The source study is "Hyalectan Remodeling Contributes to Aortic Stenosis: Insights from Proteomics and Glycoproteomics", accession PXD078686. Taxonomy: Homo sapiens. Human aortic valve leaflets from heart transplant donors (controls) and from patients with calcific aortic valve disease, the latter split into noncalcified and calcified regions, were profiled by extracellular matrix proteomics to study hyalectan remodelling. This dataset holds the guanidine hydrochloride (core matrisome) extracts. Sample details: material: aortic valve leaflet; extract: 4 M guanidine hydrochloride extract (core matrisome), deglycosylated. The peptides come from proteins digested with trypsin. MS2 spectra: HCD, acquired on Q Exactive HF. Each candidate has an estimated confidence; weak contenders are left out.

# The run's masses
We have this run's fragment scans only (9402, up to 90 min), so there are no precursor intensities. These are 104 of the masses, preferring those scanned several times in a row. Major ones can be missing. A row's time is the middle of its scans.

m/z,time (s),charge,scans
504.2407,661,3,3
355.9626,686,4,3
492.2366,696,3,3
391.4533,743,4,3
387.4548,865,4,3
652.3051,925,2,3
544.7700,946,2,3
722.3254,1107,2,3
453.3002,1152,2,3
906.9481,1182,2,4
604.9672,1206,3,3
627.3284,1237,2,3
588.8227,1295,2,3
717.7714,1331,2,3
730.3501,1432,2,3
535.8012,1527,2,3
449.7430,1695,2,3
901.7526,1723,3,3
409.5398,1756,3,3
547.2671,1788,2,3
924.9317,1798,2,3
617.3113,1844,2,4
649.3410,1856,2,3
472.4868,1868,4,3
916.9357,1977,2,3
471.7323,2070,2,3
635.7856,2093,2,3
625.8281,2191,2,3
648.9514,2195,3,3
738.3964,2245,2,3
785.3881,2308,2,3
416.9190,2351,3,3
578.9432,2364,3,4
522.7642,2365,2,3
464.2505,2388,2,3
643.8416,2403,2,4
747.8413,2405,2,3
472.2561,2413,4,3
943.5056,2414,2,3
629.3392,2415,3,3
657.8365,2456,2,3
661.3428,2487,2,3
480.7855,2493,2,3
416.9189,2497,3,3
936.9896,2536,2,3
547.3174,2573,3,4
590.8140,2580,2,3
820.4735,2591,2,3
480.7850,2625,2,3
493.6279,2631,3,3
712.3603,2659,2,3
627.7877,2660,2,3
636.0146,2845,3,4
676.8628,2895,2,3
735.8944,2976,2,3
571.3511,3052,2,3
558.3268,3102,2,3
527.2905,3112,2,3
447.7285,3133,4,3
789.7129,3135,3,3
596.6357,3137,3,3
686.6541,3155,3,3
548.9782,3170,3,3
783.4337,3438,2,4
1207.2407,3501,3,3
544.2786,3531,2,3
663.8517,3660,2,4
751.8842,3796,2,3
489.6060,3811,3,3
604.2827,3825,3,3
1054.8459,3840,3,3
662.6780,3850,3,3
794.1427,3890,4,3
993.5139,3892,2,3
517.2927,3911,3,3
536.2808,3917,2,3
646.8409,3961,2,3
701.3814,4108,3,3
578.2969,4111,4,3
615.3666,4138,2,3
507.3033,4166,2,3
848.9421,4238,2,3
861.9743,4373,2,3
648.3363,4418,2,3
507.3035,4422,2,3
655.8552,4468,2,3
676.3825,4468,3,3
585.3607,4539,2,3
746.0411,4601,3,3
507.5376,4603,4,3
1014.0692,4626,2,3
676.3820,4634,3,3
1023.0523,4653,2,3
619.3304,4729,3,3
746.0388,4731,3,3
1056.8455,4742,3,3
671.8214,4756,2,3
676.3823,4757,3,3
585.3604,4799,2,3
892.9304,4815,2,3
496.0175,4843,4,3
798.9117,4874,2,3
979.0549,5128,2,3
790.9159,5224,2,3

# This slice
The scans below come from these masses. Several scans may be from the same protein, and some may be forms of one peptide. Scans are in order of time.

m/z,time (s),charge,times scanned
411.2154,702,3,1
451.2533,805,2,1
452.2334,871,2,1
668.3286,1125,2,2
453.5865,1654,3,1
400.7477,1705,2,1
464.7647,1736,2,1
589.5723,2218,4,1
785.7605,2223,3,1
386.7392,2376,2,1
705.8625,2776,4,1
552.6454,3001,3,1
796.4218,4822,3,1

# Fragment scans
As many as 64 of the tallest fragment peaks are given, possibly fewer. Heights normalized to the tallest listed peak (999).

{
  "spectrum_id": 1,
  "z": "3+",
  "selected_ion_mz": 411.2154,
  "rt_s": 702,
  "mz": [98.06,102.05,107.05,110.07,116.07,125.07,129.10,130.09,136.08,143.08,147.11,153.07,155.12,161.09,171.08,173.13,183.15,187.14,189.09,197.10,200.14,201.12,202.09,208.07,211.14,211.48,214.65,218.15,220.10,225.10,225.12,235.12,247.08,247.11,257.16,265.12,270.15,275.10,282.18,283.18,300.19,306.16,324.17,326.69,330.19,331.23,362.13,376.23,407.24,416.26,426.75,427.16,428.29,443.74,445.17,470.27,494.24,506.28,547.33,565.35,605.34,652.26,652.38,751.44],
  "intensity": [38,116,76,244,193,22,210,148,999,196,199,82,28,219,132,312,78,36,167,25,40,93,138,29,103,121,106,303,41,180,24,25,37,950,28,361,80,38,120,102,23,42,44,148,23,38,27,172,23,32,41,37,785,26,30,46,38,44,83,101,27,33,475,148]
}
Candidate peptides:
1. EYSTVSHPIAK, probability 99%
Interpreted peaks:
147.11 → y(1)
218.15 → y(2)
331.23 → y(3)
428.29 → y(4)
214.65 → y(4) 2+
565.35 → y(5)
283.18 → y(5) 2+
652.38 → y(6)
326.69 → y(6) 2+
751.44 → y(7)
376.23 → y(7) 2+
426.75 → y(8) 2+
470.27 → y(9) 2+
129.10 → y(1)-H2O
130.09 → y(1)-NH3
200.14 → y(2)-H2O
201.12 → y(2)-NH3
275.10 → b(2)-H2O
362.13 → b(3)-H2O
102.05 → a(1)
265.12 → a(2)
161.09 → int(ST-CO)
171.08 → int(ST-H2O)
183.15 → int(PI-CO)
189.09 → int(ST)
197.10 → int(SH-CO)
211.14 → int(PI)
225.10 → int(SH)
235.12 → int(HP)
282.18 → int(PIA)
306.16 → int(VSH-H2O)
324.17 → int(VSH)
110.07 → immonium H
136.08 → immonium Y

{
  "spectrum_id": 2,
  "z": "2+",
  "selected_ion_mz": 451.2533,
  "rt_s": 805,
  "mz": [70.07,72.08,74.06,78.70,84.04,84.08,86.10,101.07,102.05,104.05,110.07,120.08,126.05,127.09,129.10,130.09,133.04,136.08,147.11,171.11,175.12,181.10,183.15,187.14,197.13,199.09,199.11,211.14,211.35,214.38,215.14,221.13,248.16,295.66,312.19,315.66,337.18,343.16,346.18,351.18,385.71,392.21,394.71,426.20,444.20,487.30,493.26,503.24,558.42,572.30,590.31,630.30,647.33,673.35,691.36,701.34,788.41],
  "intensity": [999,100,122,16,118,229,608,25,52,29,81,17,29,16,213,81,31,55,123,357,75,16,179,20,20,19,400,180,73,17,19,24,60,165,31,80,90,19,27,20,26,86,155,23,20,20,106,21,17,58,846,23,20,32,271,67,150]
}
Candidate peptides:
1. LPTPTGSTK, probability 99%
Interpreted peaks:
147.11 → y(1)
248.16 → y(2)
392.21 → y(4)
493.26 → y(5)
590.31 → y(6)
295.66 → y(6) 2+
691.36 → y(7)
346.18 → y(7) 2+
788.41 → y(8)
394.71 → y(8) 2+
211.14 → b(2)
312.19 → b(3)
129.10 → y(1)-H2O
130.09 → y(1)-NH3
572.30 → y(6)-H2O
673.35 → y(7)-H2O
337.18 → y(7)-H2O 2+
385.71 → y(8)-H2O 2+
183.15 → a(2)
171.11 → int(PT-CO)
181.10 → int(PT-H2O)
199.11 → int(PT)
343.16 → int(PTGS)
70.07 → immonium P
74.06 → immonium T
84.08 → immonium K-NH3
86.10 → immonium L/I

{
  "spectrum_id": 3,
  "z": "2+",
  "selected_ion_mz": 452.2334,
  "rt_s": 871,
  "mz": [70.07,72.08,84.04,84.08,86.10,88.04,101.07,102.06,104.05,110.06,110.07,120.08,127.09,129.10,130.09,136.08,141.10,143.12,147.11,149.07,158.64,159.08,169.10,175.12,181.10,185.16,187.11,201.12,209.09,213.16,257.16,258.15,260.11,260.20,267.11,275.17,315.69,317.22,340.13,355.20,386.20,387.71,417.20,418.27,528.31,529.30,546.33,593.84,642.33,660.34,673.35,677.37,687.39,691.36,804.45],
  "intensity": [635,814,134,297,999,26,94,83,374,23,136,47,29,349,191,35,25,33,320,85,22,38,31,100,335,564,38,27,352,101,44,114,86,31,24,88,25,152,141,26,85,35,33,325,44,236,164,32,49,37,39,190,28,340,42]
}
Candidate peptides:
1. EPMQTGIK, probability 99%
Interpreted peaks:
147.11 → y(1)
260.20 → y(2)
317.22 → y(3)
418.27 → y(4)
546.33 → y(5)
677.37 → y(6)
387.71 → y(7) 2+
129.10 → y(1)-H2O
130.09 → y(1)-NH3
201.12 → y(4)-NH3 2+
528.31 → y(5)-H2O
529.30 → y(5)-NH3
660.34 → y(6)-NH3
209.09 → b(2)-H2O
340.13 → b(3)-H2O
102.06 → a(1)
159.08 → int(TG)
260.11 → int(MQ)
70.07 → immonium P
84.04 → immonium E-H2O
84.08 → immonium K-NH3
86.10 → immonium L/I
101.07 → immonium Q
104.05 → immonium M

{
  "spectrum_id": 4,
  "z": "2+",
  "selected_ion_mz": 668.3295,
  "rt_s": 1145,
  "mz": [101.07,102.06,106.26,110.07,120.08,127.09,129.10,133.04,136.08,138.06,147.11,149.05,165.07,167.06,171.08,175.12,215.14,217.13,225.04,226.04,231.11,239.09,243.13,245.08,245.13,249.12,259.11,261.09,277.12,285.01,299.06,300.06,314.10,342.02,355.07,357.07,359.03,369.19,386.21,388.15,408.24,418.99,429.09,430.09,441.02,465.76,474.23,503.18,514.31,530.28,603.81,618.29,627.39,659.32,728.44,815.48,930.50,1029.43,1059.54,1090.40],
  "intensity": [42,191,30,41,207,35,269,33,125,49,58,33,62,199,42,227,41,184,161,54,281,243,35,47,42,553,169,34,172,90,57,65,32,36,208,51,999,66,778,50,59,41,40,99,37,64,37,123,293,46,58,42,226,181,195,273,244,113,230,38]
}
Candidate peptides:
1. EFEDSTLKPNR, probability 99%
Interpreted peaks:
175.12 → y(1)
386.21 → y(3)
514.31 → y(4)
627.39 → y(5)
728.44 → y(6)
815.48 → y(7)
408.24 → y(7) 2+
930.50 → y(8)
465.76 → y(8) 2+
1059.54 → y(9)
530.28 → y(9) 2+
603.81 → y(10) 2+
277.12 → b(2)
369.19 → y(3)-NH3
259.11 → b(2)-H2O
388.15 → b(3)-H2O
503.18 → b(4)-H2O
102.06 → a(1)
249.12 → a(2)
659.32 → precursor-H2O 2+
215.14 → int(TL)
245.08 → int(ED)
120.08 → immonium F

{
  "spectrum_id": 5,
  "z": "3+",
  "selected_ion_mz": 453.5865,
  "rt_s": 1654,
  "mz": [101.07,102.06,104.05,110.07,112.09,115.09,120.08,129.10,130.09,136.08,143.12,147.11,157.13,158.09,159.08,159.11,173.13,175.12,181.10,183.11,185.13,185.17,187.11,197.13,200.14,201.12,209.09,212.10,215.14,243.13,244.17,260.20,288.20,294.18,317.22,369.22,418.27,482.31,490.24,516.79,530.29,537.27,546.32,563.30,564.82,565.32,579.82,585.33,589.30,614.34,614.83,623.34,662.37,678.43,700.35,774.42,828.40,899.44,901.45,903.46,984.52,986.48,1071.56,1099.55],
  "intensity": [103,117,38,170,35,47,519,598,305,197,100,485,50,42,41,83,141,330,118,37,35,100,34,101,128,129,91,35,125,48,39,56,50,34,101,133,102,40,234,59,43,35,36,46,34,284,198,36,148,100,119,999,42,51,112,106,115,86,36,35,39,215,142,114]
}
Compared with scan 3, the neutral mass is about 455.29 Da heavier. The peaks in common include that scan's y(1), y(2), y(3), y(4) and y(5).
Candidate peptides:
1. ISVREPMQTGIK, probability 99%
Interpreted peaks:
147.11 → y(1)
260.20 → y(2)
317.22 → y(3)
159.11 → y(3) 2+
418.27 → y(4)
546.32 → y(5)
774.42 → y(7)
903.46 → y(8)
530.29 → y(9) 2+
579.82 → y(10) 2+
623.34 → y(11) 2+
201.12 → b(2)
585.33 → b(5)
1099.55 → b(10)
129.10 → y(1)-H2O
130.09 → y(1)-NH3
614.34 → y(11)-H2O 2+
183.11 → b(2)-H2O
173.13 → a(2)
1071.56 → a(10)
101.07 → immonium Q
102.06 → immonium E
104.05 → immonium M
112.09 → immonium R-NH3

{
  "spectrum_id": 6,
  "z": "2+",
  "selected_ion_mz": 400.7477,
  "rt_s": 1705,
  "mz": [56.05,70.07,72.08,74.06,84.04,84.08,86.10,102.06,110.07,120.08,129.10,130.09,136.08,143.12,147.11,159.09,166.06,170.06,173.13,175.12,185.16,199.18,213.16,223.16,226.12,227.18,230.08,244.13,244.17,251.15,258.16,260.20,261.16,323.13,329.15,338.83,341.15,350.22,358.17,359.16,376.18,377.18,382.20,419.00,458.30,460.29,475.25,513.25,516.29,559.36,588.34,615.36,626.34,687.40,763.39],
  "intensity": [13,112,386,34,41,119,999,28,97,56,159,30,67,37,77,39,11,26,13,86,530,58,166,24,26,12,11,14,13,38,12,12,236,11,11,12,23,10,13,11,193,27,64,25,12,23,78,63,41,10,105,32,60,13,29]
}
Candidate peptides:
1. IVLVDNK, probability 99%
Interpreted peaks:
147.11 → y(1)
261.16 → y(2)
376.18 → y(3)
475.25 → y(4)
588.34 → y(5)
687.40 → y(6)
213.16 → b(2)
129.10 → y(1)-H2O
130.09 → y(1)-NH3
244.13 → y(2)-NH3
358.17 → y(3)-H2O
359.16 → y(3)-NH3
185.16 → a(2)
230.08 → int(DN)
329.15 → int(VDN)
72.08 → immonium V
84.08 → immonium K-NH3
86.10 → immonium L/I

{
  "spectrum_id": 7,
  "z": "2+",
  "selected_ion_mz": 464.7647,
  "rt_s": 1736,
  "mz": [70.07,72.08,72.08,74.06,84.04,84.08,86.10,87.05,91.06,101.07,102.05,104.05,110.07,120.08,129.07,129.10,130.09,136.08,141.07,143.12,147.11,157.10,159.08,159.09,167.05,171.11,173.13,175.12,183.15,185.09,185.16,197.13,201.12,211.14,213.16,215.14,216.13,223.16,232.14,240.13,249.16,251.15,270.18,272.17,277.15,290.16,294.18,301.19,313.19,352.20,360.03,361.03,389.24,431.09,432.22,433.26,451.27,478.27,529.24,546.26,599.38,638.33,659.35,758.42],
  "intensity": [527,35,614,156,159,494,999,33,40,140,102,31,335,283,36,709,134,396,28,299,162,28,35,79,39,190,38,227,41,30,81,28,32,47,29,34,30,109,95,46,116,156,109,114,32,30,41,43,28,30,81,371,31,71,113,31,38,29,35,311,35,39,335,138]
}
Candidate peptides:
1. GLVLNAEGR, probability 99%
Interpreted peaks:
175.12 → y(1)
232.14 → y(2)
432.22 → y(4)
546.26 → y(5)
659.35 → y(6)
758.42 → y(7)
171.11 → b(2)
270.18 → b(3)
529.24 → y(5)-NH3
143.12 → a(2)
72.08 → immonium V
84.04 → immonium E-H2O
86.10 → immonium L/I
87.05 → immonium N
102.05 → immonium E

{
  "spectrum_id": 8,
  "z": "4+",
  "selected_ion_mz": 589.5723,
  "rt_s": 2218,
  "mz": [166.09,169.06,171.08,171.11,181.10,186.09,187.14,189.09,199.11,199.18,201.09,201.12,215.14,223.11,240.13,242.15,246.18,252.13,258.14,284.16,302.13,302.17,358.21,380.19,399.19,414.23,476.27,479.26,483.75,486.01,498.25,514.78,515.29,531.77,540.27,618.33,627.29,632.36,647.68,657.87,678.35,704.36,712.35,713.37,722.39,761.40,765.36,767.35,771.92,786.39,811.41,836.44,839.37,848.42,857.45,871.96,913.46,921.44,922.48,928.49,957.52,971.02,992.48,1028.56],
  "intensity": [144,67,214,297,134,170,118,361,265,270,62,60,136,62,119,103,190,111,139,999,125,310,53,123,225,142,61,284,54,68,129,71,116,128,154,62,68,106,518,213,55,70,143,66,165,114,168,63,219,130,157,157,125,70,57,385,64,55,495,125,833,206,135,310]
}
Candidate peptides:
1. STILPTAEVEGTKAPVEKEEVK, probability 99%
Interpreted peaks:
246.18 → y(2)
632.36 → y(5)
761.40 → y(6)
957.52 → y(8)
479.26 → y(8) 2+
1028.56 → y(9)
514.78 → y(9) 2+
657.87 → y(12) 2+
722.39 → y(13) 2+
771.92 → y(14) 2+
836.44 → y(15) 2+
871.96 → y(16) 2+
922.48 → y(17) 2+
971.02 → y(18) 2+
647.68 → y(18) 3+
189.09 → b(2)
302.17 → b(3)
713.37 → y(13)-H2O 2+
171.08 → b(2)-H2O
284.16 → b(3)-H2O
171.11 → int(PT-CO)
181.10 → int(PT-H2O)
187.14 → int(TI-CO)
199.11 → int(PT)
201.09 → int(AE)
215.14 → int(TI)
240.13 → int(EK-H2O)
258.14 → int(EK)
302.13 → int(TAE)
358.21 → int(GTKA)
399.19 → int(PTAE)
498.25 → int(PTAEV)
627.29 → int(PTAEVE)
712.35 → int(PVEKEE)

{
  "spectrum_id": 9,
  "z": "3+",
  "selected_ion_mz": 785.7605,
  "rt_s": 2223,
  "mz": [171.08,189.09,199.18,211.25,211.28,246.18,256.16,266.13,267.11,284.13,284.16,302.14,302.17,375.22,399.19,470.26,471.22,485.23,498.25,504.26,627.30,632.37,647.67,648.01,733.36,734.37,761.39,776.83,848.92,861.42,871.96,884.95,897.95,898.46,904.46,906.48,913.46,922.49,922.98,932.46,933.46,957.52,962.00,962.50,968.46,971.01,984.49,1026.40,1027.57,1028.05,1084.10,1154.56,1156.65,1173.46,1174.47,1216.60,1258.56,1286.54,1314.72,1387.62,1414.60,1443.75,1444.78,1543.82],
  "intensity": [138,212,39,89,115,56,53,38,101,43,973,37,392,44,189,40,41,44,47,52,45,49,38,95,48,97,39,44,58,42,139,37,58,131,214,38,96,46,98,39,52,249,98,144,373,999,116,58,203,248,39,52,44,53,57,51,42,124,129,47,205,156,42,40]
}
Same neutral mass as scan 8, at another charge and at about the same time. The peaks in common include that scan's b(3), y(2), y(5), y(6), y(8), y(16) 2+, y(17) 2+ and y(18) 2+.
Candidate peptides:
1. STILPTAEVEGTKAPVEKEEVK, probability 99%
Interpreted peaks:
246.18 → y(2)
375.22 → y(3)
504.26 → y(4)
632.37 → y(5)
761.39 → y(6)
957.52 → y(8)
1156.65 → y(10)
1314.72 → y(12)
1443.75 → y(13)
871.96 → y(16) 2+
922.49 → y(17) 2+
971.01 → y(18) 2+
1084.10 → y(20) 2+
189.09 → b(2)
302.17 → b(3)
470.26 → y(8)-H2O 2+
962.00 → y(18)-H2O 2+
962.50 → y(18)-NH3 2+
171.08 → b(2)-H2O
284.16 → b(3)-H2O
399.19 → int(PTAE)
498.25 → int(PTAEV)
627.30 → int(PTAEVE)
922.98 → y(17) 2+ 13C

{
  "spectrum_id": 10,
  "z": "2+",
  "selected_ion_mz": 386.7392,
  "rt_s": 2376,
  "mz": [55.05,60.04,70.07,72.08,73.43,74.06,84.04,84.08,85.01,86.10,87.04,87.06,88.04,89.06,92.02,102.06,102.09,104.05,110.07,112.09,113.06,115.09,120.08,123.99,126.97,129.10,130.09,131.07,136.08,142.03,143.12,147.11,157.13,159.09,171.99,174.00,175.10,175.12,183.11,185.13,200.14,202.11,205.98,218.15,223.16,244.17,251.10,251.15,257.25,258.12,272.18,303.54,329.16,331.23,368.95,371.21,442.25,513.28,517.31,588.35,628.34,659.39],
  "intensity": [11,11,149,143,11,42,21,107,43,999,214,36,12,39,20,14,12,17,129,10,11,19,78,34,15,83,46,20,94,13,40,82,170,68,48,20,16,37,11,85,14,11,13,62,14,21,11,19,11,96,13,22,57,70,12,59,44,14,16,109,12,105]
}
Candidate peptides:
1. LAAWLAK, probability 99%
Interpreted peaks:
147.11 → y(1)
218.15 → y(2)
331.23 → y(3)
517.31 → y(4)
588.35 → y(5)
659.39 → y(6)
185.13 → b(2)
442.25 → b(4)
129.10 → y(1)-H2O
130.09 → y(1)-NH3
200.14 → y(2)-H2O
157.13 → a(2)
258.12 → int(AW)
329.16 → int(AAW)
371.21 → int(AWL)
84.08 → immonium K-NH3
86.10 → immonium L/I
159.09 → immonium W

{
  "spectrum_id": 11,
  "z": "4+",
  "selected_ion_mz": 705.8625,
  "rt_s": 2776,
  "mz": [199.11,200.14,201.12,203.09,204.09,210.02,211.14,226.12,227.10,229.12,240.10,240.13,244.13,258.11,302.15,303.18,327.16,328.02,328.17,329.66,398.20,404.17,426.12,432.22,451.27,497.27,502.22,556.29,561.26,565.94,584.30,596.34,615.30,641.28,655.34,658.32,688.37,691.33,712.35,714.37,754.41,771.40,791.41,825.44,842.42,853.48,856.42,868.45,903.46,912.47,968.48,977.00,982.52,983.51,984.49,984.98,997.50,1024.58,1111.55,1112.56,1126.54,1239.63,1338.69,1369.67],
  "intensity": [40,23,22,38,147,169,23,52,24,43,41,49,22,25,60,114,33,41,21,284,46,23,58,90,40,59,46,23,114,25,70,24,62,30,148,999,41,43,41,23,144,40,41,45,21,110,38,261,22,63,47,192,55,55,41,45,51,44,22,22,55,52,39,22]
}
Candidate peptides:
1. KEPTQAVVEEQVLDKEEPLPEEQR, probability 99%
Interpreted peaks:
303.18 → y(2)
432.22 → y(3)
561.26 → y(4)
658.32 → y(5)
329.66 → y(5) 2+
771.40 → y(6)
868.45 → y(7)
997.50 → y(8)
1126.54 → y(9)
1369.67 → y(11)
791.41 → y(13) 2+
984.49 → y(16) 2+
584.30 → b(5)
655.34 → b(6)
328.17 → b(6) 2+
754.41 → b(7)
853.48 → b(8)
982.52 → b(9)
556.29 → b(10) 2+
1239.63 → b(11)
1338.69 → b(12)
912.47 → b(16) 2+
977.00 → b(17) 2+
641.28 → y(5)-NH3
240.13 → b(2)-H2O
903.46 → b(16)-H2O 2+
968.48 → b(17)-NH3 2+
199.11 → int(PT)
201.12 → int(VE-CO)
211.14 → int(PL)
227.10 → int(EP)
229.12 → int(VE)
240.10 → int(EQ-H2O)
244.13 → int(DK)
258.11 → int(EQ)
398.20 → int(PTQA)
497.27 → int(PTQAV)
502.22 → int(DKEE)
596.34 → int(PTQAVV)

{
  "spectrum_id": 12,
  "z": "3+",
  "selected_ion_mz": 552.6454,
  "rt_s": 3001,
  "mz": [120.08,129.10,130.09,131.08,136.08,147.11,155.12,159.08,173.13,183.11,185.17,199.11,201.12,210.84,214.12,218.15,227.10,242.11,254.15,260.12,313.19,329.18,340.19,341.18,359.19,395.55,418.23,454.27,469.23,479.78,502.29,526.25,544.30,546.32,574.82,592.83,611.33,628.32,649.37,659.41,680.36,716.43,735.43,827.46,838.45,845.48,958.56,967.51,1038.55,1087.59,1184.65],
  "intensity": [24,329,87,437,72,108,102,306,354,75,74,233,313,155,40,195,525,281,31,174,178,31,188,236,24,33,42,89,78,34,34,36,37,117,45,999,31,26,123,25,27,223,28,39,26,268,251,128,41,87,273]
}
Candidate peptides:
1. SATVIPEIEGIKAEAK, probability 99%
Interpreted peaks:
147.11 → y(1)
218.15 → y(2)
418.23 → y(4)
546.32 → y(5)
659.41 → y(6)
716.43 → y(7)
845.48 → y(8)
958.56 → y(9)
479.78 → y(9) 2+
544.30 → y(10) 2+
1184.65 → y(11)
592.83 → y(11) 2+
649.37 → y(12) 2+
159.08 → b(2)
260.12 → b(3)
359.19 → b(4)
129.10 → y(1)-H2O
130.09 → y(1)-NH3
201.12 → y(2)-NH3
329.18 → y(3)-H2O
827.46 → y(8)-H2O
242.11 → b(3)-H2O
341.18 → b(4)-H2O
454.27 → b(5)-H2O
680.36 → b(7)-H2O
131.08 → a(2)
199.11 → int(PE-CO)
227.10 → int(PE)
340.19 → int(IPE)
469.23 → int(PEIE)
526.25 → int(PEIEG)

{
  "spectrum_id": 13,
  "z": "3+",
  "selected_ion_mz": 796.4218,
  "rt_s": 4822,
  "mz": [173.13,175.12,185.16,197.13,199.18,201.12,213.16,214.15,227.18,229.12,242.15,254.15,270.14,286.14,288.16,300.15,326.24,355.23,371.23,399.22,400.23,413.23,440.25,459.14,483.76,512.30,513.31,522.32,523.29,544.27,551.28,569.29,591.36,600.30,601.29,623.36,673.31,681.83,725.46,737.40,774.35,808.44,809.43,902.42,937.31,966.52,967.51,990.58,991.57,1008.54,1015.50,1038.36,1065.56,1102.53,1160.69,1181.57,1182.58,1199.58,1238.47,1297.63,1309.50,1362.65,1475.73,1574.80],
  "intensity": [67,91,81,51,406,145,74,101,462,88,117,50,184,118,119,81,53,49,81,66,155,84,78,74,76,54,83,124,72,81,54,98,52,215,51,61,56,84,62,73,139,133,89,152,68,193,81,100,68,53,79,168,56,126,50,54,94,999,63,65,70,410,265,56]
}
Candidate peptides:
1. ILVEGISTVIYPSLQTEMTHR, probability 90%
Interpreted peaks:
175.12 → y(1)
544.27 → y(4)
673.31 → y(5)
774.35 → y(6)
902.42 → y(7)
1015.50 → y(8)
1102.53 → y(9)
1199.58 → y(10)
600.30 → y(10) 2+
1362.65 → y(11)
681.83 → y(11) 2+
1475.73 → y(12)
1574.80 → y(13)
227.18 → b(2)
326.24 → b(3)
512.30 → b(5)
1181.57 → y(10)-H2O
199.18 → a(2)
173.13 → int(IS-CO)
185.16 → int(LV-CO)
201.12 → int(IS)
213.16 → int(LV)
214.15 → int(LQ-CO)
229.12 → int(VE)
242.15 → int(LQ)
270.14 → int(STV-H2O)
286.14 → int(VEG)
288.16 → int(STV)
300.15 → int(EGI)
399.22 → int(LVEG)

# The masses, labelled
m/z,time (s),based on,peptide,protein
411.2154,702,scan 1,EYSTVSHPIAK,VCAN
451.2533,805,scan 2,LPTPTGSTK,VCAN
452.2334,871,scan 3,EPMQTGIK,ATP5F1A
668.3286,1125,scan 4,EFEDSTLKPNR,VCAN
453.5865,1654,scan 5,ISVREPMQTGIK,ATP5F1A
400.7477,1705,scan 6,IVLVDNK,JCHAIN
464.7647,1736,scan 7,GLVLNAEGR,FNDC1
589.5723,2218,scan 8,STILPTAEVEGTKAPVEKEEVK,VCAN
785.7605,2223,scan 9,STILPTAEVEGTKAPVEKEEVK,VCAN
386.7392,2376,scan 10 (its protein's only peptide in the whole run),LAAWLAK,CTSF (rests on one peptide)
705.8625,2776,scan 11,KEPTQAVVEEQVLDKEEPLPEEQR,EPB41L2
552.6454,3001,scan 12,SATVIPEIEGIKAEAK,VCAN
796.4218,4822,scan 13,ILVEGISTVIYPSLQTEMTHR,VCAN

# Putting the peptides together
- Scans 1, 2, 4, 8, 9, 12 and 13: 6 peptides of Versican core protein (VCAN, P13611). These scans cover residues 423-431, 663-683, 1940-1950, 2058-2079, 2526-2536 and 2699-2714 of its 3396 residues.
- Scans 3 and 5: 2 peptides of ATP synthase F(1) complex subunit alpha, mitochondrial (ATP5F1A, P25705). These scans cover residues 183-194 of its 553 residues.